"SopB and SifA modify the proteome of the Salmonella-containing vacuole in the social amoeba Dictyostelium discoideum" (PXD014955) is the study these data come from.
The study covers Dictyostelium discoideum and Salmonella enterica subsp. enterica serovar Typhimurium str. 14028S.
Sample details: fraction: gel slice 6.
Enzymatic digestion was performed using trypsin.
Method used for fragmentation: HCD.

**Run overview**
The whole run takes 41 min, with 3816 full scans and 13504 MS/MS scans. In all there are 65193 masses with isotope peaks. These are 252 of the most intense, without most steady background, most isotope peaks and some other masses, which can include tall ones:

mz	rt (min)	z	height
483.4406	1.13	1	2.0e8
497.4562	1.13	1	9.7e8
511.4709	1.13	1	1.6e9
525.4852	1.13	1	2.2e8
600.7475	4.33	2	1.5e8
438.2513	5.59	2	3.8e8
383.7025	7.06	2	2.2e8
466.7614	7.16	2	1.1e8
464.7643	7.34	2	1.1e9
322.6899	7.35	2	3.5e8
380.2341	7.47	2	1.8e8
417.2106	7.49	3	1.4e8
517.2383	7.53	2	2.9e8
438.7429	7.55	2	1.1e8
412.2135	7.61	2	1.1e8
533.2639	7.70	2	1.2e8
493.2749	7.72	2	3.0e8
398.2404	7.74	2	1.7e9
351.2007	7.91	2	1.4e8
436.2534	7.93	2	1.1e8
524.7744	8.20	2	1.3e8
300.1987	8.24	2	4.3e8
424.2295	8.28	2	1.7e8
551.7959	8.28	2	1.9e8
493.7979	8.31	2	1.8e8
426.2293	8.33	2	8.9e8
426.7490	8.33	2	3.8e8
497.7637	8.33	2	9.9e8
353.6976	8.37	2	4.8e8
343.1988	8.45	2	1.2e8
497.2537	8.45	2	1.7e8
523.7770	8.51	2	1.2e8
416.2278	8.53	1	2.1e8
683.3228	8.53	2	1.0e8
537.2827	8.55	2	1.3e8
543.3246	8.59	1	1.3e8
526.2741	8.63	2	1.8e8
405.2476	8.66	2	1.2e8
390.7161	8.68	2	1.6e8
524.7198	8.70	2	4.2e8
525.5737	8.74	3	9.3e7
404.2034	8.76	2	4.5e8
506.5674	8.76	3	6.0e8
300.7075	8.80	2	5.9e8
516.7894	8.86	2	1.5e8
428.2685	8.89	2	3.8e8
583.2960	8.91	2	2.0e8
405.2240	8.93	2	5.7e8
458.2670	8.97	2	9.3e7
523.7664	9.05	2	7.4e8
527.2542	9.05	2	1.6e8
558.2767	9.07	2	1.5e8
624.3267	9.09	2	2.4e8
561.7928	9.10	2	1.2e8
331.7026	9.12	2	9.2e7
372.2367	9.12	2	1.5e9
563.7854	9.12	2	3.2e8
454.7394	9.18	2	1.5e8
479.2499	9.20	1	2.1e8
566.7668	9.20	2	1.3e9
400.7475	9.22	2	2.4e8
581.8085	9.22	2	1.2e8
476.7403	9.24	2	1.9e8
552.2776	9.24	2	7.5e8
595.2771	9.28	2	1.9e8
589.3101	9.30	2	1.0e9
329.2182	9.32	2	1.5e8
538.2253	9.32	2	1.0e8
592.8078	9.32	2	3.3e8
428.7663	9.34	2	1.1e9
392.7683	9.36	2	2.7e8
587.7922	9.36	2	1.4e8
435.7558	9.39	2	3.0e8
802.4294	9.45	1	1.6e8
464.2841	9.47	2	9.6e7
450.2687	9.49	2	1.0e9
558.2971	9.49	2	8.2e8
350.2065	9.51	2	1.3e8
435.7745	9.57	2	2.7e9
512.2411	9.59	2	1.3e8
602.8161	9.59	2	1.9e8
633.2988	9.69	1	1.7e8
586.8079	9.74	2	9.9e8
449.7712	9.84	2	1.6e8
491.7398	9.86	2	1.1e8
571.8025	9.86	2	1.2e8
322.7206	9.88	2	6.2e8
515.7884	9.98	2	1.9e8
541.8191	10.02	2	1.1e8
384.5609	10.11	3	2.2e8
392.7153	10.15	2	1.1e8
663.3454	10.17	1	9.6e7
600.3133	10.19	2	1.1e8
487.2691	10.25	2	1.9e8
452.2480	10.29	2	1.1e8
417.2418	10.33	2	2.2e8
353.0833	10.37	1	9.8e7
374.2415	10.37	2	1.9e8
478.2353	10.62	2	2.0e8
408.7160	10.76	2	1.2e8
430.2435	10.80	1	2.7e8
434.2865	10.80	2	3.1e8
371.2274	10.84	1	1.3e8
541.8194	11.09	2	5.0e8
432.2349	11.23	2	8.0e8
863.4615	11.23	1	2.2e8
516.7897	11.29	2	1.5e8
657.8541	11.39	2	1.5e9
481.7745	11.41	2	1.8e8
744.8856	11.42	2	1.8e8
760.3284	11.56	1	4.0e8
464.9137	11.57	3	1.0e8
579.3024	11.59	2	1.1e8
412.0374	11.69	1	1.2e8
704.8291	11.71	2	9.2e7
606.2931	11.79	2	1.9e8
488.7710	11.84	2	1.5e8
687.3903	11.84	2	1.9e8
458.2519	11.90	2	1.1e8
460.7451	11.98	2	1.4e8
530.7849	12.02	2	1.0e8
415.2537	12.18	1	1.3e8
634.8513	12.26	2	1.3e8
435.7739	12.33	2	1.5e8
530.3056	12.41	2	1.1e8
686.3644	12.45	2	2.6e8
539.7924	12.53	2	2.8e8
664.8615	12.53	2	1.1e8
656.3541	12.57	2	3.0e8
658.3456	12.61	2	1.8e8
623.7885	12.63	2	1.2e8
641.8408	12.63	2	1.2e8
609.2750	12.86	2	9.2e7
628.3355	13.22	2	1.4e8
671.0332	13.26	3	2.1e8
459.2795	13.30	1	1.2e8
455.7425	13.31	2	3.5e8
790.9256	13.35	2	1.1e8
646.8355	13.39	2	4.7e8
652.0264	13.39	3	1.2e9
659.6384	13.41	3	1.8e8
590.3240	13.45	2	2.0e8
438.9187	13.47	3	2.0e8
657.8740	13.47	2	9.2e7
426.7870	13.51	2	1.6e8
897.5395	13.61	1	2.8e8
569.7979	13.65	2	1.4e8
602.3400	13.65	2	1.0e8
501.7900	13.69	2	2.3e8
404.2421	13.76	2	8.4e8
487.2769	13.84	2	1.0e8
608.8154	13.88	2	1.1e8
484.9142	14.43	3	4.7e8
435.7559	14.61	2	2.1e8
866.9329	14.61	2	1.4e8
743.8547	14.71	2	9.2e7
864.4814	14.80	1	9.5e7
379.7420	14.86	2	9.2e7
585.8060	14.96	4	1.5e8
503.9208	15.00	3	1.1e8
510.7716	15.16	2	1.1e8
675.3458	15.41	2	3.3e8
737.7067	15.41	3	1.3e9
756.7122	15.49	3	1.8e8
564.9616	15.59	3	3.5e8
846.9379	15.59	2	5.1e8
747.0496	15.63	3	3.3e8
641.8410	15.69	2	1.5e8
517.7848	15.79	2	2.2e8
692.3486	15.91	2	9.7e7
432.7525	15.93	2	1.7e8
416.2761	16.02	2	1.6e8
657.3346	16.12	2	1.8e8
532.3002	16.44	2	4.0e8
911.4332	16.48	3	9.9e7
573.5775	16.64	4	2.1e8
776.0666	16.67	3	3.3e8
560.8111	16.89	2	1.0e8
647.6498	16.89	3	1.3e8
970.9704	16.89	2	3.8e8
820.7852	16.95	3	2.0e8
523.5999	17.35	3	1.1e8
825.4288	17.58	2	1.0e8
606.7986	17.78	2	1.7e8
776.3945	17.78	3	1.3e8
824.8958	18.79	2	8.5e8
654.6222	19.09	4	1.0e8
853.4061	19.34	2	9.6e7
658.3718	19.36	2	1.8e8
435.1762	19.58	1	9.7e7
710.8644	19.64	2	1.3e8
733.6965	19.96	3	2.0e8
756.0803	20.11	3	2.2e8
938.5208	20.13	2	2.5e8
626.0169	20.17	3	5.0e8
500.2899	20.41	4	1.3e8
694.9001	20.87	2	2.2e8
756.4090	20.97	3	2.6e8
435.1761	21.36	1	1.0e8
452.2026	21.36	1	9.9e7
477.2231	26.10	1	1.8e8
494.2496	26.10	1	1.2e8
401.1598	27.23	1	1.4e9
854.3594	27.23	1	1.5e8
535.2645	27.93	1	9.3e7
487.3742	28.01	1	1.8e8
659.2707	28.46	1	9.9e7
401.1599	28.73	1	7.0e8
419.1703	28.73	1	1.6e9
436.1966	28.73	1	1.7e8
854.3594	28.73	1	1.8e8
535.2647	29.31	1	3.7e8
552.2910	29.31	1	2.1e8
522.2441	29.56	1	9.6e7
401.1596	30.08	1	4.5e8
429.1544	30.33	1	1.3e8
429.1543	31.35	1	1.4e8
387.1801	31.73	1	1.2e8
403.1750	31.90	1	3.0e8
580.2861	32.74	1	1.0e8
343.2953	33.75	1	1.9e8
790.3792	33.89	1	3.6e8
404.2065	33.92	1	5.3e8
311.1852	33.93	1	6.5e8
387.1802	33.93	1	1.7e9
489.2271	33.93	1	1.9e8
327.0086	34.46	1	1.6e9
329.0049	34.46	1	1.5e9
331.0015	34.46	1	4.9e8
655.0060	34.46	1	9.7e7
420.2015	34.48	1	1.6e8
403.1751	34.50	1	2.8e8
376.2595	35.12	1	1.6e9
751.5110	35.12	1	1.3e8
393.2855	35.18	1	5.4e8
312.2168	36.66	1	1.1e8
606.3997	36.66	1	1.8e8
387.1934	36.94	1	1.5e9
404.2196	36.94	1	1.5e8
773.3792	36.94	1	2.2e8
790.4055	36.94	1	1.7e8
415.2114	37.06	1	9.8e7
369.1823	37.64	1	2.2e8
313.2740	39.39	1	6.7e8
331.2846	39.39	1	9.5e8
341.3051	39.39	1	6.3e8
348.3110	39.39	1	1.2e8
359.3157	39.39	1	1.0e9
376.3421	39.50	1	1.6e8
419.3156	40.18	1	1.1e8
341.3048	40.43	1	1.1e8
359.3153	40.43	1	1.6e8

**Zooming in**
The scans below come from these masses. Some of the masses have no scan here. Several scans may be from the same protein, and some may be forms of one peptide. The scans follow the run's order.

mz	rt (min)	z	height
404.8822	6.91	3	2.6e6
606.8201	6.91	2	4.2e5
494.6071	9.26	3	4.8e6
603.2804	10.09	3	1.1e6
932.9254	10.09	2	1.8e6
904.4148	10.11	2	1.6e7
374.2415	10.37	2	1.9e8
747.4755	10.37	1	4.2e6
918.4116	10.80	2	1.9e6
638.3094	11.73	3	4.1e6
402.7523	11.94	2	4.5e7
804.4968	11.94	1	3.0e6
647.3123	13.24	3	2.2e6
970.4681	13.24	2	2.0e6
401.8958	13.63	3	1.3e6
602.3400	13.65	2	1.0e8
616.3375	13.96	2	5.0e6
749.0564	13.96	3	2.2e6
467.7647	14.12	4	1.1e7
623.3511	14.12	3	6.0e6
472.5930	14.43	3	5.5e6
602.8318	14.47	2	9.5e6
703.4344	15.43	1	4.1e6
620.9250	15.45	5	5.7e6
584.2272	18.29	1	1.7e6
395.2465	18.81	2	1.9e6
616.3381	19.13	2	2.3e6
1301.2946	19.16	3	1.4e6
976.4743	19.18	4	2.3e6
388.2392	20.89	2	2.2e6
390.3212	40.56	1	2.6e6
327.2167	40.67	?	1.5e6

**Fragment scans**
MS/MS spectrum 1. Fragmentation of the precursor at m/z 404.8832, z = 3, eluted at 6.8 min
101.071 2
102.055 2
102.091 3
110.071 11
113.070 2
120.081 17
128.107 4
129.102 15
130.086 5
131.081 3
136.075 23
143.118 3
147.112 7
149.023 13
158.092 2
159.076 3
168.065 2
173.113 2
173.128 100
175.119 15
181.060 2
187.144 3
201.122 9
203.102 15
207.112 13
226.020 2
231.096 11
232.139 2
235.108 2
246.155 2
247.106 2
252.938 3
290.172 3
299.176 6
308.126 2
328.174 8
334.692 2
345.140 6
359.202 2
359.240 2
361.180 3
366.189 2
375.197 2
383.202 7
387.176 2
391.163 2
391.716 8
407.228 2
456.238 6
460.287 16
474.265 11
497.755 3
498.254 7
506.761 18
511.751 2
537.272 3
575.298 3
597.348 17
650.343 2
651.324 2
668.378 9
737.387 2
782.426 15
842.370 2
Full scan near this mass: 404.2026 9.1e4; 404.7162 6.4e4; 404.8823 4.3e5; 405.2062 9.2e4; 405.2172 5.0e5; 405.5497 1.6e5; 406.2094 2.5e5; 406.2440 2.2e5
Annotation: 175.119: y1 +R, 246.155: y2 +A, 359.240: y3 +L, 460.287: y4 +T, 597.348: y5 +H, 299.176: y5²⁺, 668.378: y6 +A, 334.692: y6²⁺, 782.426: y7 +N, 391.716: y7²⁺, 456.238: y8²⁺ +E, 506.761: y9²⁺ +T, 201.122: b2 +SI, 158.092: y1-NH3, 290.172: y5-H2O²⁺, 383.202: y7-NH3²⁺, 497.755: y9-H2O²⁺, 173.128: a2, 203.102: int. TE-CO, 231.096: int. TE, 345.140: int. TEN, 102.055: imm E, 110.071: imm H
ID: SITENAHTLAR (0.99)
Source protein: Fructose-bisphosphate aldolase (fba, Q86A67)

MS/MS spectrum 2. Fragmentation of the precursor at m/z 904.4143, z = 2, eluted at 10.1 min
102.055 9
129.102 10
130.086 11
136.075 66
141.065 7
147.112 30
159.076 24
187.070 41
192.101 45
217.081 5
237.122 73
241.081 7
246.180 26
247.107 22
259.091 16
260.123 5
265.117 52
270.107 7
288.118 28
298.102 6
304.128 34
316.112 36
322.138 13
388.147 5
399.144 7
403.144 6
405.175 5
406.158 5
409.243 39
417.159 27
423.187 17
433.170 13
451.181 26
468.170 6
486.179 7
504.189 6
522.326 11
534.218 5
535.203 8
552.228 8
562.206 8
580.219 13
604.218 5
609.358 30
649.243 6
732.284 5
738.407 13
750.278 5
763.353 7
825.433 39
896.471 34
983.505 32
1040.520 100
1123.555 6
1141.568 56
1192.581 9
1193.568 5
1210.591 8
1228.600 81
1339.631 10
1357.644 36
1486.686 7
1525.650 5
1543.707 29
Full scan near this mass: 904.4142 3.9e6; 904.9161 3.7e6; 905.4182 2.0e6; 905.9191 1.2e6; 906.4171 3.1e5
Annotation: 147.112: y1 +K, 246.180: y2 +V, 409.243: y3 +Y, 522.326: y4 +L, 609.358: y5 +S, 738.407: y6 +E, 825.433: y7 +S, 896.471: y8 +A, 983.505: y9 +S, 1040.520: y10 +G, 1141.568: y11 +T, 1228.600: y12 +S, 1357.644: y13 +E, 1486.686: y14 +E, 1543.707: y15 +G, 265.117: b2 +YT, 322.138: b3 +G, 451.181: b4 +E, 580.219: b5 +E, 129.102: y1-H2O, 130.086: y1-NH3, 1123.555: y11-H2O, 1210.591: y12-H2O, 1339.631: y13-H2O, 763.353: y15-H2O²⁺, 247.107: b2-H2O, 304.128: b3-H2O, 433.170: b4-H2O, 649.243: b6-H2O, 237.122: a2, 423.187: a4, 552.228: a5, 141.065: int. TG-H2O, 159.076: int. TG, 187.070: int. GE, 217.081: int. ES, 241.081: int. EE-H2O, 259.091: int. EE, 270.107: int. TGE-H2O, 288.118: int. TGE, 298.102: int. GEE-H2O, 316.112: int. GEE, 403.144: int. GEES, 417.159: int. TGEE, 102.055: imm E, 136.075: imm Y
ID: YTGEESTGSASESLYVK (0.99)
Source protein: Fructose-bisphosphate aldolase (fba, Q86A67)

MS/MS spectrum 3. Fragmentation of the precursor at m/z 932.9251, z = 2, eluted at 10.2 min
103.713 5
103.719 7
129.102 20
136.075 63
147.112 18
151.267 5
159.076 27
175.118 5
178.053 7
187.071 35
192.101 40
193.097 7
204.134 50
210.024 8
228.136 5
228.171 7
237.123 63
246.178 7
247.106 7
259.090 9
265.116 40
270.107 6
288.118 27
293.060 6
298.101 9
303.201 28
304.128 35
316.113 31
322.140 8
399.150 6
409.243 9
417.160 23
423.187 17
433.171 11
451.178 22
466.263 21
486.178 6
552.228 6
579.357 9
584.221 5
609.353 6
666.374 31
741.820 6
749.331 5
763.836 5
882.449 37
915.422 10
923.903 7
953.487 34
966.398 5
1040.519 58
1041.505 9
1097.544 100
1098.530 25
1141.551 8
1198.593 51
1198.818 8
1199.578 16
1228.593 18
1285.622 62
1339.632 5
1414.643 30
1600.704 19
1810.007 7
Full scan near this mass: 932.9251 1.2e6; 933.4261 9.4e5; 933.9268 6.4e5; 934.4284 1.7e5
Annotation: no ion series assigned
ID: no confident match

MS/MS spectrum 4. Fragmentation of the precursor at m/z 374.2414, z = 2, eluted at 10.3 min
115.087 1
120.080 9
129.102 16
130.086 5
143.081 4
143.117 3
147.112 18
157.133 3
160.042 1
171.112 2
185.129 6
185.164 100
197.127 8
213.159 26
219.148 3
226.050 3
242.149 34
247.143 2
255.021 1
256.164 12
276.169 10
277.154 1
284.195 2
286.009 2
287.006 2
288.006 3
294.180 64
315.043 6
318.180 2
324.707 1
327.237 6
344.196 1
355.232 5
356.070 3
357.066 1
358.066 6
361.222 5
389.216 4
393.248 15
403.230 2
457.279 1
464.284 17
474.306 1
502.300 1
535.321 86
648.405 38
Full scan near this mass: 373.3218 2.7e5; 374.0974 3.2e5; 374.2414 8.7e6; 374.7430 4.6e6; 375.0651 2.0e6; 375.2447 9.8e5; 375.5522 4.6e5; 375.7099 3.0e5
Annotation: 147.112: y1 +K, 294.180: y2 +F, 393.248: y3 +V, 464.284: y4 +A, 535.321: y5 +A, 648.405: y6 +L, 324.707: y6²⁺, 213.159: b2 +VL, 284.195: b3 +A, 355.232: b4 +A, 129.102: y1-H2O, 130.086: y1-NH3, 276.169: y2-H2O, 277.154: y2-NH3, 185.164: a2, 327.237: a4, 115.087: int. AA-CO, 143.081: int. AA, 143.117: int. AV-CO, 157.133: int. LA-CO, 171.112: int. AV, 185.129: int. LA, 219.148: int. VF-CO, 242.149: int. AAV, 247.143: int. VF, 256.164: int. LAA, 318.180: int. AVF, 389.216: int. AAVF, 120.080: imm F
ID: VLAAVFK (0.99)
Source protein: Fructose-bisphosphate aldolase (fba, Q86A67)

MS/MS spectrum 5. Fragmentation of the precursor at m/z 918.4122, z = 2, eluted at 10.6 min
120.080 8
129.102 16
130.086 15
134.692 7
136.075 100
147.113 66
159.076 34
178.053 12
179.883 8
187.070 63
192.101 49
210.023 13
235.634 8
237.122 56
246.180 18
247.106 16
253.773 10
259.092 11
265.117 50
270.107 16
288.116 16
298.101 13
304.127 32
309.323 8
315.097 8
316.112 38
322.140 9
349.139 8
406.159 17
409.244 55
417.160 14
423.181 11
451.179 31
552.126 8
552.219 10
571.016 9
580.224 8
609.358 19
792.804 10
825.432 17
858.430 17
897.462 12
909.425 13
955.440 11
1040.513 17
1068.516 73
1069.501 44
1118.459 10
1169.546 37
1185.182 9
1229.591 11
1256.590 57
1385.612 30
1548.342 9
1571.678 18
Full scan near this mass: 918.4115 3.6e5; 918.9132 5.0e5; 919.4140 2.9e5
Compared with scan 2, the neutral mass is about 28.00 Da heavier. The peaks in common include that scan's b3, b4, b5, y1, y2, y3, y5 and y7. Moved by the same mass: scan 2's y10 to 1068.516, y11 to 1169.546, y12 to 1256.590, y15 to 1571.678.
Annotation: 147.113: y1 +K, 246.180: y2 +V, 409.244: y3 +Y, 609.358: y5 +SL, 825.432: y7 +SE, 1068.516: y10 +GS[Formyl]A, 1169.546: y11 +T, 1256.590: y12 +S, 1571.678: y15 +GEE, 265.117: b2 +YT, 322.140: b3 +G, 451.179: b4 +E, 580.224: b5 +E, 129.102: y1-H2O, 130.086: y1-NH3, 247.106: b2-H2O, 304.127: b3-H2O, 237.122: a2, 159.076: int. TG, 187.070: int. GE, 259.092: int. EE, 270.107: int. TGE-H2O, 288.116: int. TGE, 298.101: int. GEE-H2O, 316.112: int. GEE, 417.160: int. TGEE, 136.075: imm Y
ID: YTGEESTGS[Formyl]ASESLYVK (0.80); YTGEEST[Formyl]GSASESLYVK (0.05)
The fragments leave the site open.
Source protein: Fructose-bisphosphate aldolase (fba, Q86A67)

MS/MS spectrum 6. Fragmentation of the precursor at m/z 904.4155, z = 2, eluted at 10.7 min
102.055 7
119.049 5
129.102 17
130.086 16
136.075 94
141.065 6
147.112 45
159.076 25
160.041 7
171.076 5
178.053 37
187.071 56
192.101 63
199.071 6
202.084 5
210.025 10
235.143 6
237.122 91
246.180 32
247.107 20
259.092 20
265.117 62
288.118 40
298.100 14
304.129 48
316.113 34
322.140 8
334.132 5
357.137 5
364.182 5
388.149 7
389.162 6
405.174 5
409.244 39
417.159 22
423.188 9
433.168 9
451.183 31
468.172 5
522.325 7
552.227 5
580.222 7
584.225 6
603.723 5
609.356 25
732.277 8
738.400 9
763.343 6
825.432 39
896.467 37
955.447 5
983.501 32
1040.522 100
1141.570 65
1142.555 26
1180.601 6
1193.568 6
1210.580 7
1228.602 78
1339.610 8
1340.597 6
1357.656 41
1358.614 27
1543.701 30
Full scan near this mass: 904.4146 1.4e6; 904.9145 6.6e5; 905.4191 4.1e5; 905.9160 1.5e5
The same precursor as scan 2. The peaks in common include that scan's y7, y8, y9, y10, y11, y12, y13 and y15.
Annotation: 147.112: y1 +K, 246.180: y2 +V, 409.244: y3 +Y, 522.325: y4 +L, 609.356: y5 +S, 738.400: y6 +E, 825.432: y7 +S, 896.467: y8 +A, 983.501: y9 +S, 1040.522: y10 +G, 1141.570: y11 +T, 1228.602: y12 +S, 1357.656: y13 +E, 1543.701: y15 +GE, 265.117: b2 +YT, 322.140: b3 +G, 451.183: b4 +E, 580.222: b5 +E, 129.102: y1-H2O, 130.086: y1-NH3, 1210.580: y12-H2O, 247.107: b2-H2O, 304.129: b3-H2O, 433.168: b4-H2O, 237.122: a2, 423.188: a4, 552.227: a5, 141.065: int. TG-H2O, 159.076: int. TG, 187.071: int. GE, 259.092: int. EE, 288.118: int. TGE, 298.100: int. GEE-H2O, 316.113: int. GEE, 364.182: int. SLY, 417.159: int. TGEE, 102.055: imm E, 136.075: imm Y
ID: YTGEESTGSASESLYVK (0.99)
Source protein: Fructose-bisphosphate aldolase (fba, Q86A67)

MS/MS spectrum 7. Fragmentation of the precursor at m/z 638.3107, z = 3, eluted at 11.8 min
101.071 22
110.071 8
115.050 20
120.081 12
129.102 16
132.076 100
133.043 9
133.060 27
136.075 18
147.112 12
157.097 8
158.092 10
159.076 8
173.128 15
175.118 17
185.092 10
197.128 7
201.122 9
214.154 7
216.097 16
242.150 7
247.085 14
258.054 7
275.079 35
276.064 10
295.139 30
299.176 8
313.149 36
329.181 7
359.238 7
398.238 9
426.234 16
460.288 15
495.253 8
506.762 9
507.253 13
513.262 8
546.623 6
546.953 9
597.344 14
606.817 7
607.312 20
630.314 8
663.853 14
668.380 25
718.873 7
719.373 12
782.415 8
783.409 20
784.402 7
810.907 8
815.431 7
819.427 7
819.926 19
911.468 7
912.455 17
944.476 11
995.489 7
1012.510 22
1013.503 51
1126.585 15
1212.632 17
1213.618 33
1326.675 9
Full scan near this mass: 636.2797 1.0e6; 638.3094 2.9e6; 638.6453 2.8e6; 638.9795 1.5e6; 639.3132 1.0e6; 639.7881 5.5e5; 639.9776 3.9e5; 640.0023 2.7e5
Compared with scan 1, this peptide measures about 700.28 Da heavier. The peaks in common include that scan's y1, y3, y4, y5, y5²⁺ and y6.
Annotation: 175.118: y1 +R, 359.238: y3 +LA, 460.288: y4 +T, 597.344: y5 +H, 299.176: y5²⁺, 668.380: y6 +A, 783.409: y7 +N[Deamidated], 912.455: y8 +E, 1013.503: y9 +T, 507.253: y9²⁺, 1126.585: y10 +I, 1213.618: y11 +S, 607.312: y11²⁺, 663.853: y12²⁺ +L, 819.926: y15²⁺ +PSQ, 546.953: y15³⁺, 275.079: b2 +NC[Carbamidomethyl], 158.092: y1-NH3, 995.489: y9-H2O, 718.873: y13-H2O²⁺, 719.373: y13-NH3²⁺, 810.907: y15-H2O²⁺, 258.054: b2-NH3, 247.085: a2, 157.097: int. PS-CO, 173.128: int. LS-CO, 185.092: int. PS, 201.122: int. LS, 214.154: int. QL-CO, 216.097: int. SQ, 242.150: int. QL, 295.139: int. PSQ-H2O, 313.149: int. PSQ, 329.181: int. SQL, 426.234: int. PSQL, 513.262: int. PSQLS, 101.071: imm Q, 110.071: imm H, 133.043: imm C(cam)
ID: NC[Carbamidomethyl]PSQLSITEN[Deamidated]AHTLAR (0.98)
Source protein: Fructose-bisphosphate aldolase (fba, Q86A67)

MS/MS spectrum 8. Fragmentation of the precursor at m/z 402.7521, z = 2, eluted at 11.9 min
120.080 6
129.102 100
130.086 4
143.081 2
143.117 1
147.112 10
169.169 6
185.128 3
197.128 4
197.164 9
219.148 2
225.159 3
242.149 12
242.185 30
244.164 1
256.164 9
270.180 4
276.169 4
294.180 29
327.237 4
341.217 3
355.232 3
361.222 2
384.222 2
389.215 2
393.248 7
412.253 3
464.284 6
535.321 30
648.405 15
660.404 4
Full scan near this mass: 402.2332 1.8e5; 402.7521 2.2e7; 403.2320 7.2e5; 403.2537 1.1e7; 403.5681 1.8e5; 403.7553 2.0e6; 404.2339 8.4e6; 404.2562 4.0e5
Relative to scan 4, this peptide measures about 57.02 Da heavier. The peaks in common include that scan's y1, y2, y3, y4, y5 and y6. Shifted by that mass: that scan's b2 to 270.180, b3 to 341.217, b4 to 412.253.
Annotation: 147.112: y1 +K, 294.180: y2 +F, 393.248: y3 +V, 464.284: y4 +A, 535.321: y5 +A, 648.405: y6 +L, 270.180: b2 +[Carbamidomethyl]-VL, 341.217: b3 +A, 412.253: b4 +A, 130.086: y1-NH3, 276.169: y2-H2O, 129.102: a1, 242.185: a2, 143.081: int. AA, 185.128: int. LA, 242.149: int. AAV, 256.164: int. LAA, 355.232: int. LAAV, 389.215: int. AAVF, 120.080: imm F
ID: [Carbamidomethyl]-VLAAVFK (0.90)
Source protein: Fructose-bisphosphate aldolase (fba, Q86A67)

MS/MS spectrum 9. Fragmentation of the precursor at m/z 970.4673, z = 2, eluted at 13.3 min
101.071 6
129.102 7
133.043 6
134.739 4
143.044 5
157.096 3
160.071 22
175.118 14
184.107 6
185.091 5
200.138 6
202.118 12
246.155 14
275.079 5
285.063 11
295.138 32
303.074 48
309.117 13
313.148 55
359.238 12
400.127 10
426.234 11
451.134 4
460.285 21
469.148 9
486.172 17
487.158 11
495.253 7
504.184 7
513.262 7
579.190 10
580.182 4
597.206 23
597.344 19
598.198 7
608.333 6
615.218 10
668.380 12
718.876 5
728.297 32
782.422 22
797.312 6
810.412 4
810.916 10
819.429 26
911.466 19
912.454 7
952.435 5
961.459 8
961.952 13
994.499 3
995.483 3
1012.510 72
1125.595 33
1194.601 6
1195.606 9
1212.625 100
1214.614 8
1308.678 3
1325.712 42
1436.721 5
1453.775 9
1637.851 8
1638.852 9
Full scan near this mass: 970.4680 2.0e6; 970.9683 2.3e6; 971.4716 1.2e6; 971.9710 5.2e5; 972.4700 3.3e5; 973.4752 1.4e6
Relative to scan 7, the neutral mass is about 27.01 Da heavier. The peaks in common include that scan's y1, y3, y4, y5 and y6.
Annotation: 175.118: y1 +R, 246.155: y2 +A, 359.238: y3 +L, 460.285: y4 +T, 597.344: y5 +H, 668.380: y6 +A, 782.422: y7 +N, 911.466: y8 +E, 1012.510: y9 +T, 1125.595: y10 +I, 1212.625: y11 +S, 1325.712: y12 +L, 1453.775: y13 +Q, 1637.851: y15 +PS, 819.429: y15²⁺, 143.044: b1 +[Formyl]-N, 303.074: b2 +C[Carbamidomethyl], 400.127: b3 +P, 487.158: b4 +S, 615.218: b5 +Q, 728.297: b6 +L, 994.499: y9-H2O, 995.483: y9-NH3, 1195.606: y11-NH3, 1308.678: y12-NH3, 718.876: y13-NH3²⁺, 810.916: y15-NH3²⁺, 285.063: b2-H2O, 469.148: b4-H2O, 597.206: b5-H2O, 275.079: a2, 961.459: p-H2O²⁺, 961.952: p-NH3²⁺, 157.096: int. PS-CO, 185.091: int. PS, 295.138: int. PSQ-H2O, 313.148: int. PSQ, 426.234: int. PSQL, 513.262: int. PSQLS, 101.071: imm Q, 133.043: imm C(cam), 1638.852: y15 isotope
ID: [Formyl]-NC[Carbamidomethyl]PSQLSITENAHTLAR (0.90)
Source protein: Fructose-bisphosphate aldolase (fba, Q86A67)

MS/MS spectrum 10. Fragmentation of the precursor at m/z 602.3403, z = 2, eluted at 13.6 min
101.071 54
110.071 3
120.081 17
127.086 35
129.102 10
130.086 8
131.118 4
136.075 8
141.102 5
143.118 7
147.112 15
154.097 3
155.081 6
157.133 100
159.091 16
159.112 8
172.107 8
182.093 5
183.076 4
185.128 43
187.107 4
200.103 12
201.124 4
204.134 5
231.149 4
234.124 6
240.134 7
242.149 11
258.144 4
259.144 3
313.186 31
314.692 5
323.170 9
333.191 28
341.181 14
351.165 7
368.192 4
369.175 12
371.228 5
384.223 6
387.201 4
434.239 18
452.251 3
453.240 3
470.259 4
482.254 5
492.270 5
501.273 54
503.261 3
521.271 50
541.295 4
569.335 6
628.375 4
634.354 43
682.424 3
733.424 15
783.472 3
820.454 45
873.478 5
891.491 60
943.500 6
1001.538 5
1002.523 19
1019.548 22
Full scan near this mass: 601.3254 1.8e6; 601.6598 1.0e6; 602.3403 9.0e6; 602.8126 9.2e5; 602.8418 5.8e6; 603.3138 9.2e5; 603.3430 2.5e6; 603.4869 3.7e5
Annotation: 147.112: y1 +K, 333.191: y2 +W, 434.239: y3 +T, 521.271: y4 +S, 634.354: y5 +I, 733.424: y6 +V, 820.454: y7 +S, 891.491: y8 +A, 1019.548: y9 +Q, 185.128: b2 +AL, 313.186: b3 +Q, 384.223: b4 +A, 129.102: y1-H2O, 130.086: y1-NH3, 503.261: y4-H2O, 873.478: y8-H2O, 1001.538: y9-H2O, 1002.523: y9-NH3, 501.273: y9-H2O²⁺, 453.240: b5-H2O, 157.133: a2, 159.112: int. SV-CO, 172.107: int. QA-CO, 187.107: int. SV, 200.103: int. QA, 201.124: int. IS, 240.134: int. ASV-H2O, 242.149: int. LQ, 258.144: int. ASV, 371.228: int. ASVI, 101.071: imm Q, 159.091: imm W
ID: ALQASVISTWK (0.99)
Source protein: Fructose-bisphosphate aldolase (fba, Q86A67)

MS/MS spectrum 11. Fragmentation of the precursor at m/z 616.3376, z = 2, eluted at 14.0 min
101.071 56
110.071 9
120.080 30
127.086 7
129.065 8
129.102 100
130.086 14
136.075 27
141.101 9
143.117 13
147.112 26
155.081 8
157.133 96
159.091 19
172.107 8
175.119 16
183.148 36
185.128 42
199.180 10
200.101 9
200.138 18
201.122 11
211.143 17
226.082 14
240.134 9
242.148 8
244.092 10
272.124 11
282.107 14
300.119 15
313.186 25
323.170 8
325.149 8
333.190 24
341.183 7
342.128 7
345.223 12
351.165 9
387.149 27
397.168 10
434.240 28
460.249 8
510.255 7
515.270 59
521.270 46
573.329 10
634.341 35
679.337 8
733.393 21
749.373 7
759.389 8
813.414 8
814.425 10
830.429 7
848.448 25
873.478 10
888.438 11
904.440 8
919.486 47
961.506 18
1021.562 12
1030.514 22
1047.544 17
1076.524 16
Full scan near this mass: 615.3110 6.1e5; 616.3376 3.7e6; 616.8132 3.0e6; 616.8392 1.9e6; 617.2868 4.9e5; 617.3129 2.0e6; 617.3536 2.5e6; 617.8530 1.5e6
Against scan 10, the neutral mass is about 27.99 Da heavier. Recurring here: that scan's b2, b3, y1, y2, y3 and y4. Moved by the same mass: scan 10's y7 to 848.448, y8 to 919.486, y9 to 1047.544.
Annotation: 147.112: y1 +K, 333.190: y2 +W, 434.240: y3 +T, 521.270: y4 +S, 848.448: y7 +S[Formyl]VI, 919.486: y8 +A, 460.249: y8²⁺, 1047.544: y9 +Q, 185.128: b2 +AL, 313.186: b3 +Q, 129.102: y1-H2O, 130.086: y1-NH3, 1030.514: y9-NH3, 515.270: y9-H2O²⁺, 157.133: a2, 172.107: int. QA-CO, 200.101: int. QA, 201.122: int. IS, 242.148: int. LQ, 101.071: imm Q, 159.091: imm W
ID: ALQAS[Formyl]VISTWK (0.90)
Source protein: Fructose-bisphosphate aldolase (fba, Q86A67)

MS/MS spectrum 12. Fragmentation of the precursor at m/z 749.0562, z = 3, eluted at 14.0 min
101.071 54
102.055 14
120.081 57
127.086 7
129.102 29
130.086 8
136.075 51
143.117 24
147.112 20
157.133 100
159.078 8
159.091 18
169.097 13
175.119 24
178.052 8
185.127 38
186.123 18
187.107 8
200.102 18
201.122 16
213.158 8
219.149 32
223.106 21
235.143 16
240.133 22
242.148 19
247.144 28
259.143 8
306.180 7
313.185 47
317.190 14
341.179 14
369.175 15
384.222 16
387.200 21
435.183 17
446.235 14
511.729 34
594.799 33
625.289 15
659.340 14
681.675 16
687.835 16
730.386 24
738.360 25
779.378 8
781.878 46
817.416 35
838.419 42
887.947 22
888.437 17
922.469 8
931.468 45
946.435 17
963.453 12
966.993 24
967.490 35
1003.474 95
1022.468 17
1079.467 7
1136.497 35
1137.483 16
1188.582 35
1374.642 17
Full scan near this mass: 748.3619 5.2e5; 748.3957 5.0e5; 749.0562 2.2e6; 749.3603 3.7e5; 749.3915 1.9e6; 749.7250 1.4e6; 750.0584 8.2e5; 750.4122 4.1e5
Compared with scan 10, this peptide measures about 1041.48 Da heavier. Recurring here: that scan's b2, b3 and b4. Shifted by that mass: that scan's y1 to 1188.582 (y11 here), y2 to 1374.642 (y12 here).
Annotation: 175.119: y1 +R, 317.190: y3 +AA, 446.235: y4 +E, 659.340: y6 +NV, 730.386: y7 +A, 817.416: y8 +S, 946.435: y9 +E, 1003.474: y10 +G, 1188.582: y11 +K[Carbamidomethyl], 594.799: y11²⁺, 1374.642: y12 +W, 687.835: y12²⁺, 738.360: y13²⁺ +T, 781.878: y14²⁺ +S, 838.419: y15²⁺ +I, 887.947: y16²⁺ +V, 931.468: y17²⁺ +S, 966.993: y18²⁺ +A, 185.127: b2 +AL, 313.185: b3 +Q, 384.222: b4 +A, 922.469: y17-H2O²⁺, 157.133: a2, 169.097: int. SV-H2O, 187.107: int. SV, 200.102: int. QA, 201.122: int. IS, 213.158: int. VI, 242.148: int. LQ, 101.071: imm Q, 102.055: imm E, 159.091: imm W, 967.490: y18²⁺ isotope
ID: ALQASVISTWK[Carbamidomethyl]GESANVEAAR (0.65); ALQASVISTWKGE[Carbamidomethyl]SANVEAAR (0.10)
The fragments leave the site open.
Source protein: Fructose-bisphosphate aldolase (fba, Q86A67), if the peptide is right

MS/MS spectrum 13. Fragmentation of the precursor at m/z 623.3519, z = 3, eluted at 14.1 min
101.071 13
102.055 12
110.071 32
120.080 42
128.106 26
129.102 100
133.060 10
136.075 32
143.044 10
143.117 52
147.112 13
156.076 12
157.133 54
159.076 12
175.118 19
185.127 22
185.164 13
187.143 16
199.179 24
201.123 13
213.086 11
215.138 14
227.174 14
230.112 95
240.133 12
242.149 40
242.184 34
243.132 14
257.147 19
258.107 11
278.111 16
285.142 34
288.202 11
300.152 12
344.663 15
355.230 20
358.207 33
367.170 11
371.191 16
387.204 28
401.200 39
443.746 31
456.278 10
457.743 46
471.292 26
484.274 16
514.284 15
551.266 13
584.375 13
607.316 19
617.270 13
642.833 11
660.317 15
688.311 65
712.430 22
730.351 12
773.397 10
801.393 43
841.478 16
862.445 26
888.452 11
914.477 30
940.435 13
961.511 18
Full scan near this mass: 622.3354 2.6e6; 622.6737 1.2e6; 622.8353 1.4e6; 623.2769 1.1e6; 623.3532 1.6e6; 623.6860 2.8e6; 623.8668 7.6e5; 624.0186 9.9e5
Annotation: 133.060: y1 +N, 230.112: y2 +P, 358.207: y3 +K, 471.292: y4 +L, 584.375: y5 +L, 712.430: y7 +GA, 841.478: y8 +E, 185.127: b2 +AL, 688.311: b6, 344.663: b6²⁺, 801.393: b7 +I, 401.200: b7²⁺, 914.477: b8 +L, 457.743: b8²⁺, 514.284: b9²⁺ +L, 607.316: b11²⁺ +EG, 642.833: b12²⁺ +A, 213.086: y2-NH3, 157.133: a2, 660.317: a6, 773.397: a7, 199.179: int. IL-CO, 215.138: int. LE-CO, 227.174: int. IL, 242.149: int. GAL, 242.184: int. LK, 243.132: int. LE, 258.107: int. EGA, 300.152: int. LEG, 355.230: int. GALL, 371.191: int. LEGA, 102.055: imm E, 110.071: imm H
ID: ALNDHHILLEGALLKPN (0.99)
Source protein: Fructose-bisphosphate aldolase (fba, Q86A67)

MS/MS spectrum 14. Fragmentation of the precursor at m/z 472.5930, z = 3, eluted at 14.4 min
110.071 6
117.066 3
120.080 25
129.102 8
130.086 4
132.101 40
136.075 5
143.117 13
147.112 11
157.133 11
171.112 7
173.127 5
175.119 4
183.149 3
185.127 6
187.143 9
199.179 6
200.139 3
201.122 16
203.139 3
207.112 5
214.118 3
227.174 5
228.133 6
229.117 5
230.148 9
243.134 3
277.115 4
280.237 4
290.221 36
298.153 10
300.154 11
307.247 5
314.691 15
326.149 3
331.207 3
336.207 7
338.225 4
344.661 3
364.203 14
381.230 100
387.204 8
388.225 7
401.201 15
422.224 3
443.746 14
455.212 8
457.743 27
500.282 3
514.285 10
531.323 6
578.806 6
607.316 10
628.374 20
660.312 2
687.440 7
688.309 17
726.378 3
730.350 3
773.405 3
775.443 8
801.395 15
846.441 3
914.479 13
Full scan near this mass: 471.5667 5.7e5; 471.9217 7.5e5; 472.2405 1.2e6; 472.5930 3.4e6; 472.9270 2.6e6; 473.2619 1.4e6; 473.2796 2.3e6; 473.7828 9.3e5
Relative to scan 13, this peptide measures about 452.28 Da lighter. Shared peaks include scan 13's b6, b6²⁺, b7, b7²⁺, b8, b8²⁺, b9²⁺ and b11²⁺. Moved by the same mass: scan 13's y5 to 132.101 (y1 here).
Annotation: 132.101: y1 +L, 203.139: y2 +A, 185.127: b2 +AL, 688.309: b6, 344.661: b6²⁺, 801.395: b7 +I, 401.201: b7²⁺, 914.479: b8 +L, 457.743: b8²⁺, 514.285: b9²⁺ +L, 578.806: b10²⁺ +E, 607.316: b11²⁺ +G, 157.133: a2, 773.405: a7, 300.154: int. LEG, 110.071: imm H
ID: ALNDHHILLEGAL (0.99)
Source protein: Fructose-bisphosphate aldolase (fba, Q86A67)

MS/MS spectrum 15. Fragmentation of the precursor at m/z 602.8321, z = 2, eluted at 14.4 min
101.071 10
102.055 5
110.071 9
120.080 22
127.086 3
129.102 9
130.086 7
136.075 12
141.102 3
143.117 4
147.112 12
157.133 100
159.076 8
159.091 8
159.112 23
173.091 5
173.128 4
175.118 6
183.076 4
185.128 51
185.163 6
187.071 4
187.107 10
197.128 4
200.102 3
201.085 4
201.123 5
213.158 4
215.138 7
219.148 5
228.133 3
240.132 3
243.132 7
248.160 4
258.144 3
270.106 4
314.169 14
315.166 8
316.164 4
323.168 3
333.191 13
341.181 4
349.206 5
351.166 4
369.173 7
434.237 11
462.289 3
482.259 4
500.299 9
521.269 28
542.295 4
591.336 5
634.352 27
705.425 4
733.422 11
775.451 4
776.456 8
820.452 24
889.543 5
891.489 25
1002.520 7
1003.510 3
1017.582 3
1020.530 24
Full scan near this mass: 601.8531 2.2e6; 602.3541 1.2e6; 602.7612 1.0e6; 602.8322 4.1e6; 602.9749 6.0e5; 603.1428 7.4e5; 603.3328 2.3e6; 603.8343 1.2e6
Relative to scan 10, this peptide measures about 0.98 Da heavier. The peaks in common include scan 10's y1, y2, y3, y4, y5, y6, y7 and y8. Moved by the same mass: that scan's b3 to 314.169, y9 to 1020.530.
Annotation: 147.112: y1 +K, 333.191: y2 +W, 434.237: y3 +T, 521.269: y4 +S, 634.352: y5 +I, 733.422: y6 +V, 820.452: y7 +S, 891.489: y8 +A, 1020.530: y9 +Q[Deamidated], 185.128: b2 +AL, 314.169: b3 +Q[Deamidated], 129.102: y1-H2O, 130.086: y1-NH3, 316.164: y2-NH3, 1002.520: y9-H2O, 1003.510: y9-NH3, 157.133: a2, 159.076: int. AS, 159.112: int. SV-CO, 173.091: int. Q[Deamidated]A-CO, 173.128: int. IS-CO, 185.163: int. VI-CO, 187.107: int. SV, 201.085: int. Q[Deamidated]A, 201.123: int. IS, 213.158: int. VI, 215.138: int. LQ[Deamidated]-CO, 240.132: int. ASV-H2O, 243.132: int. LQ[Deamidated], 258.144: int. ASV, 159.091: imm W
ID: ALQ[Deamidated]ASVISTWK (0.99)
Source protein: Fructose-bisphosphate aldolase (fba, Q86A67)

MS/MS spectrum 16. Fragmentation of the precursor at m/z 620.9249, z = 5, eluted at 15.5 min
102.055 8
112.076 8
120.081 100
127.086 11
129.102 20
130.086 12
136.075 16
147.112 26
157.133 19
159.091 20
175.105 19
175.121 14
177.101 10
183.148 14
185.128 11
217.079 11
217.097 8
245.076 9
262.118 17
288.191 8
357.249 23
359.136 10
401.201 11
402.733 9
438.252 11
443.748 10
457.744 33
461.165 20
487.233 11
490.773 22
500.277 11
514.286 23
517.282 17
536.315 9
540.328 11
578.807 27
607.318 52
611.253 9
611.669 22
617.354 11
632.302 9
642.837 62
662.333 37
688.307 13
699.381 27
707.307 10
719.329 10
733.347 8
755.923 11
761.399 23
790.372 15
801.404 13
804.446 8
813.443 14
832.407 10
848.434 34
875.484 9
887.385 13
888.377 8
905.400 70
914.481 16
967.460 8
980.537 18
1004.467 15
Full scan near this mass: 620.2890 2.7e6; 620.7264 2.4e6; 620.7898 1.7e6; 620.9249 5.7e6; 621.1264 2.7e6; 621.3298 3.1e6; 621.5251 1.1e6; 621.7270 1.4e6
Annotation: 147.112: y1 +K, 357.249: y3 +PI, 517.282: y4 +C[Carbamidomethyl], 632.302: y5 +D, 733.347: y6 +T, 790.372: y7 +G, 905.400: y8 +N[Deamidated], 1004.467: y9 +V, 185.128: b2 +AL, 688.307: b6, 801.404: b7 +I, 401.201: b7²⁺, 914.481: b8 +L, 457.744: b8²⁺, 514.286: b9²⁺ +L, 578.807: b10²⁺ +E, 607.318: b11²⁺ +G, 642.837: b12²⁺ +A, 699.381: b13²⁺ +L, 755.923: b14²⁺ +L, 617.354: b17³⁺ +KPN, 129.102: y1-H2O, 130.086: y1-NH3, 887.385: y8-H2O, 888.377: y8-NH3, 157.133: a2, 217.079: int. TD, 359.136: int. PNM[Oxidation], 487.233: int. KPNM[Oxidation], 102.055: imm E
ID: ALNDHHILLEGALLKPNM[Oxidation]VVN[Deamidated]GTDC[Carbamidomethyl]PIK as its M+1 isotope (0.90)
Source protein: Fructose-bisphosphate aldolase (fba, Q86A67)

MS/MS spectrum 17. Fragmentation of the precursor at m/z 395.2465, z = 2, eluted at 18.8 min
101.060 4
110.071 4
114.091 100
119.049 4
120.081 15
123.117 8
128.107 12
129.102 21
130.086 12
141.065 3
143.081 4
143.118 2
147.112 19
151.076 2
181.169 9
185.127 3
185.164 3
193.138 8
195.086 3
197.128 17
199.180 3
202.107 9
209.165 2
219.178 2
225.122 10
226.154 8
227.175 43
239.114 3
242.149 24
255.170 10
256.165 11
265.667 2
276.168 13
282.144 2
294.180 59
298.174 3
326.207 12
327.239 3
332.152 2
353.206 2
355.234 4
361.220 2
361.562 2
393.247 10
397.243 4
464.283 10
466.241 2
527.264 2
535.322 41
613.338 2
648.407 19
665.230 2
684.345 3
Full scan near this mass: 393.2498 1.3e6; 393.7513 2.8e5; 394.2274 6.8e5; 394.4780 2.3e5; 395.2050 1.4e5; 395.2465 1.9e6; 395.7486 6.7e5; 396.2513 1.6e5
Against scan 8, this peptide measures about 15.01 Da lighter. Shared peaks include that scan's y1, y2, y3, y4, y5 and y6. Shifted by that mass: that scan's b2 to 255.170, b3 to 326.207, b4 to 397.243.
Annotation: 147.112: y1 +K, 294.180: y2 +F, 393.247: y3 +V, 464.283: y4 +A, 535.322: y5 +A, 648.407: y6 +L, 255.170: b2 +[Acetyl]-VL, 326.207: b3 +A, 397.243: b4 +A, 129.102: y1-H2O, 130.086: y1-NH3, 276.168: y2-H2O, 114.091: a1, 227.175: a2, 143.081: int. AA, 185.127: int. LA, 242.149: int. AAV, 256.165: int. LAA, 355.234: int. LAAV, 120.081: imm F
ID: [Acetyl]-VLAAVFK (0.90)
Source protein: Fructose-bisphosphate aldolase (fba, Q86A67)

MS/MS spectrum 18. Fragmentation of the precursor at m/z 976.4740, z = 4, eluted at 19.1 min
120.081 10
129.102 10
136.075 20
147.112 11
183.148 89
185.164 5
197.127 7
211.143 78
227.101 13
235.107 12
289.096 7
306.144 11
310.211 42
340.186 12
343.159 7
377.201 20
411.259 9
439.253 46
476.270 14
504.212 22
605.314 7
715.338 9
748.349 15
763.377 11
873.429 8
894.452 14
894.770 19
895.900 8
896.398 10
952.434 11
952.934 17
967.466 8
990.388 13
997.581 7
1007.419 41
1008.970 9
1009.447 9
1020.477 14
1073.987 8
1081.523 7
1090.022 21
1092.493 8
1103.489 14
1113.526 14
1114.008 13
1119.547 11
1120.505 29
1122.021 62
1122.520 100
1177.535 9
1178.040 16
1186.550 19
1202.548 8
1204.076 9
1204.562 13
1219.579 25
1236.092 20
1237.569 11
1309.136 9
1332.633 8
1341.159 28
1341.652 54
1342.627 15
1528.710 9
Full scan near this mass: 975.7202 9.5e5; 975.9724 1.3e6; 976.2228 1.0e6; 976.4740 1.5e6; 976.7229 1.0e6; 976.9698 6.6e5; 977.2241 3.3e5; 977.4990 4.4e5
Annotation: 147.112: y1 +K, 377.201: y3 +TE, 476.270: y4 +V, 605.314: y5 +E, 763.377: y7 +SA, 1020.477: y9 +EQ, 1119.547: y10 +V, 1528.710: y14, 895.900: y16²⁺ +M[Oxidation]D, 952.434: y17²⁺ +L, 1008.970: y18²⁺ +I, 1122.021: y20²⁺ +PE, 748.349: y20³⁺, 1186.550: y21²⁺ +E, 1236.092: y22²⁺ +V, 1341.159: y24²⁺ +PI, 894.452: y24³⁺, 235.107: b2 +YA, 306.144: b3 +A, 1007.419: b9, 1120.505: b10 +L, 1219.579: b11 +V, 129.102: y1-H2O, 873.429: y8-H2O, 1090.022: y20-CH4SO²⁺, 1113.526: y20-NH3²⁺, 1177.535: y21-H2O²⁺, 1178.040: y21-NH3²⁺, 1204.076: y22-CH4SO²⁺, 1332.633: y24-NH3²⁺, 990.388: b9-NH3, 1103.489: b10-NH3, 1202.548: b11-NH3, 183.148: int. PI-CO, 197.127: int. VP, 211.143: int. PI, 227.101: int. EP, 289.096: int. C[Carbamidomethyl]Q, 310.211: int. LVP, 340.186: int. PEI, 439.253: int. PIVE, 136.075: imm Y, 896.398: y16²⁺ isotope, 952.934: y17²⁺ isotope, 1122.520: y20²⁺ isotope, 1341.652: y24²⁺ isotope
ID: YAAIC[Carbamidomethyl]QENGLVPIVEPEILM[Oxidation]DGNHTVEQSAEVTEK as its M+3 isotope (0.99)
Source protein: Fructose-bisphosphate aldolase (fba, Q86A67)

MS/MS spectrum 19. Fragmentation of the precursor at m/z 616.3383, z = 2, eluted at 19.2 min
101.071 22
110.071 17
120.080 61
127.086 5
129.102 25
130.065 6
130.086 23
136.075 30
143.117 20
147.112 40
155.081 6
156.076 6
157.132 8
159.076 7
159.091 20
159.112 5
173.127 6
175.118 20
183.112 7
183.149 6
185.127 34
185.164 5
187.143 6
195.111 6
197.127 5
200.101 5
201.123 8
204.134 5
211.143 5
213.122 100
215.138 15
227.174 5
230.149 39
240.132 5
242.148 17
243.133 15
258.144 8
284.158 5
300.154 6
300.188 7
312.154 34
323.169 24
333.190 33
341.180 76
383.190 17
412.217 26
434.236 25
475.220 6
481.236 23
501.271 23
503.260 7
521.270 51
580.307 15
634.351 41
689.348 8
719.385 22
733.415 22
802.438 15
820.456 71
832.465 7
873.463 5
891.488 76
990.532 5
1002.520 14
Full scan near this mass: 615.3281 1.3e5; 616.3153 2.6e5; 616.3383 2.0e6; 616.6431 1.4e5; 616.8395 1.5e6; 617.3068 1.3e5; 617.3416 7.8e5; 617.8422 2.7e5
Same precursor as scan 11, but 5 min later. A modification may sit on another residue here, which would move the fragments between the two sites. Shared peaks include that scan's y1, y2, y3 and y4.
Annotation: 147.112: y1 +K, 333.190: y2 +W, 434.236: y3 +T, 521.270: y4 +S, 634.351: y5 +I, 733.415: y6 +V, 820.456: y7 +S, 891.488: y8 +A, 213.122: b2 +[Formyl]-AL, 341.180: b3 +Q, 412.217: b4 +A, 129.102: y1-H2O, 130.086: y1-NH3, 503.260: y4-H2O, 802.438: y7-H2O, 1002.520: y9-NH3, 501.271: y9-H2O²⁺, 195.111: b2-H2O, 323.169: b3-H2O, 481.236: b5-H2O, 580.307: b6-H2O, 185.127: a2, 159.076: int. AS, 173.127: int. IS-CO, 183.112: int. IS-H2O, 200.101: int. QA, 201.123: int. IS, 240.132: int. ASV-H2O, 242.148: int. LQ, 258.144: int. ASV, 300.188: int. SVI, 101.071: imm Q, 159.091: imm W
ID: [Formyl]-ALQASVISTWK (0.90)
Source protein: Fructose-bisphosphate aldolase (fba, Q86A67)

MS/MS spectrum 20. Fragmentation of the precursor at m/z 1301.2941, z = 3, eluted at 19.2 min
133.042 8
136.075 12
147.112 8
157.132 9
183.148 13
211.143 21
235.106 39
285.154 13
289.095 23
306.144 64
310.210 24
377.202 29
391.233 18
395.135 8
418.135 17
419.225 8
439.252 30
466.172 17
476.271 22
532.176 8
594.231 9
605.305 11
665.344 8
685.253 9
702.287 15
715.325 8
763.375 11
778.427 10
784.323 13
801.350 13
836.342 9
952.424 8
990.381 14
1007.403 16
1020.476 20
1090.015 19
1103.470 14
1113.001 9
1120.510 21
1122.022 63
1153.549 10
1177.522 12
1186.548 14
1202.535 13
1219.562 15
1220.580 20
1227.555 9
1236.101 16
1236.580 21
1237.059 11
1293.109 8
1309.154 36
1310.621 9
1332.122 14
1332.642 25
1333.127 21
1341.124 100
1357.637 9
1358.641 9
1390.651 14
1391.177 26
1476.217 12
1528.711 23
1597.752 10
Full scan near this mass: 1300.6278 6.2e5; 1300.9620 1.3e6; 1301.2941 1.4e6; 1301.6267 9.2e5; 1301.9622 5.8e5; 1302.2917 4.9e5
Annotation: 147.112: y1 +K, 377.202: y3 +TE, 476.271: y4 +V, 605.305: y5 +E, 763.375: y7 +SA, 1020.476: y9 +EQ, 1220.580: y11 +TV, 1357.637: y12 +H, 1528.711: y14 +GN, 952.424: y17²⁺ +LM[Oxidation]D, 1122.022: y20²⁺ +PEI, 1186.548: y21²⁺ +E, 1236.101: y22²⁺ +V, 1341.124: y24²⁺ +PI, 1390.651: y25²⁺ +V, 235.106: b2 +YA, 306.144: b3 +A, 419.225: b4 +I, 836.342: b7 +C[Carbamidomethyl]QE, 1007.403: b9 +NG, 1120.510: b10 +L, 1219.562: b11 +V, 1391.177: b25²⁺, 1090.015: y20-CH4SO²⁺, 1113.001: y20-H2O²⁺, 1177.522: y21-H2O²⁺, 1227.555: y22-NH3²⁺, 1332.642: y24-NH3²⁺, 990.381: b9-NH3, 1103.470: b10-NH3, 1202.535: b11-NH3, 1332.122: b24-NH3²⁺, 391.233: a4, 183.148: int. PI-CO, 211.143: int. PI, 285.154: int. NGL, 289.095: int. C[Carbamidomethyl]Q, 310.210: int. LVP, 418.135: int. C[Carbamidomethyl]QE, 439.252: int. PIVE, 532.176: int. C[Carbamidomethyl]QEN, 665.344: int. PIVEPE, 715.325: int. PEILM[Oxidation]D, 133.042: imm C(cam), 136.075: imm Y, 1358.641: y12 isotope
ID: YAAIC[Carbamidomethyl]QENGLVPIVEPEILM[Oxidation]DGNHTVEQSAEVTEK as its M+2 isotope (0.98)
Source protein: Fructose-bisphosphate aldolase (fba, Q86A67)

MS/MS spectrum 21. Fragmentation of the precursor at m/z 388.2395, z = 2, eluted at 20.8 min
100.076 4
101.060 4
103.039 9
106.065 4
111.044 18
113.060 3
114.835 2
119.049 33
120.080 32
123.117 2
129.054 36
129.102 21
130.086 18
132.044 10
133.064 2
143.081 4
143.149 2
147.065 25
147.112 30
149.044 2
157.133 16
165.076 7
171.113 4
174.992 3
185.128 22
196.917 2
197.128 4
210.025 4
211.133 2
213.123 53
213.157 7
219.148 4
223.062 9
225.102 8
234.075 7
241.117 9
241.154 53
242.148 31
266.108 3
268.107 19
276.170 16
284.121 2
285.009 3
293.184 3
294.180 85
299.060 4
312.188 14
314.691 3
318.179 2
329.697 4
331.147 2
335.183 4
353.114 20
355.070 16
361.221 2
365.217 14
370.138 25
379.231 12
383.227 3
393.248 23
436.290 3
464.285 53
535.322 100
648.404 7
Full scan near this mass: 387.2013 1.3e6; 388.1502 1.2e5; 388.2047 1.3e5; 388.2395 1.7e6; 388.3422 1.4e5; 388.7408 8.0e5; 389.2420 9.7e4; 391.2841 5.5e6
Compared with scan 4, this peptide measures about 28.00 Da heavier. Recurring here: scan 4's y1, y2, y3, y4, y5 and y6. Shifted by that mass: that scan's b2 to 241.154, b3 to 312.188, b4 to 383.227.
Annotation: 147.112: y1 +K, 294.180: y2 +F, 393.248: y3 +V, 464.285: y4 +A, 535.322: y5 +A, 648.404: y6 +L, 241.154: b2 +[Formyl]-VL, 312.188: b3 +A, 383.227: b4 +A, 129.102: y1-H2O, 130.086: y1-NH3, 276.170: y2-H2O, 365.217: b4-H2O, 100.076: a1, 213.157: a2, 379.231: p-H2O²⁺, 143.081: int. AA, 157.133: int. LA-CO, 171.113: int. AV, 185.128: int. LA, 242.148: int. AAV, 318.179: int. AVF, 120.080: imm F
ID: [Formyl]-VLAAVFK (0.90)
Source protein: Fructose-bisphosphate aldolase (fba, Q86A67)

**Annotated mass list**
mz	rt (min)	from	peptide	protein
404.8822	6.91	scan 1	SITENAHTLAR	fba
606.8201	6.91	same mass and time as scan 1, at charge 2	SITENAHTLAR	fba
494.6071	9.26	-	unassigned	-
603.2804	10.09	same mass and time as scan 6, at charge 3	YTGEESTGSASESLYVK	fba
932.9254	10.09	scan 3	unassigned	-
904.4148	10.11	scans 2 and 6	YTGEESTGSASESLYVK	fba
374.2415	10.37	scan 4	VLAAVFK	fba
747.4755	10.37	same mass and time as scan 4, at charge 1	VLAAVFK	fba
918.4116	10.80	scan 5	YTGEESTGS[Formyl]ASESLYVK (site uncertain)	fba
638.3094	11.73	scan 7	NC[Carbamidomethyl]PSQLSITEN[Deamidated]AHTLAR	fba
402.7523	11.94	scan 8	[Carbamidomethyl]-VLAAVFK	fba
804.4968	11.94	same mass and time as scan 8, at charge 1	[Carbamidomethyl]-VLAAVFK	fba
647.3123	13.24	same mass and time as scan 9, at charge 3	[Formyl]-NC[Carbamidomethyl]PSQLSITENAHTLAR	fba
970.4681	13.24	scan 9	[Formyl]-NC[Carbamidomethyl]PSQLSITENAHTLAR	fba
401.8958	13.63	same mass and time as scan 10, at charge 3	ALQASVISTWK	fba
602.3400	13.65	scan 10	ALQASVISTWK	fba
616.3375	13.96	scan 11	ALQAS[Formyl]VISTWK	fba
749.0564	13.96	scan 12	ALQASVISTWK[Carbamidomethyl]GESANVEAAR (uncertain)	fba, if the peptide is right
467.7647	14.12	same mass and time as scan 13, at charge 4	ALNDHHILLEGALLKPN	fba
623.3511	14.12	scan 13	ALNDHHILLEGALLKPN	fba
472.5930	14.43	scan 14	ALNDHHILLEGAL	fba
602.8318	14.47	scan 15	ALQ[Deamidated]ASVISTWK	fba
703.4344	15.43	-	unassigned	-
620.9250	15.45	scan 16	ALNDHHILLEGALLKPNM[Oxidation]VVN[Deamidated]GTDC[Carbamidomethyl]PIK as its M+1 isotope	fba
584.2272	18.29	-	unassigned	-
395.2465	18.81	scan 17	[Acetyl]-VLAAVFK	fba
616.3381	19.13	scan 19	[Formyl]-ALQASVISTWK	fba
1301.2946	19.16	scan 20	YAAIC[Carbamidomethyl]QENGLVPIVEPEILM[Oxidation]DGNHTVEQSAEVTEK as its M+2 isotope	fba
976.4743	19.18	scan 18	YAAIC[Carbamidomethyl]QENGLVPIVEPEILM[Oxidation]DGNHTVEQSAEVTEK as its M+3 isotope	fba
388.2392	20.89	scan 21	[Formyl]-VLAAVFK	fba
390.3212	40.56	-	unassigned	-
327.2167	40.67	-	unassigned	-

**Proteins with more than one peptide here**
- Scans 1, 2, 4, 5, 6, 7, 8, 9, 10, 11, 13, 14, 15, 16, 17, 18, 19, 20 and 21: 9 peptides of Fructose-bisphosphate aldolase (fba, Q86A67). These scans cover residues 152-238, 299-309 and 337-353 of its 357 residues. Scan 12 may belong here too.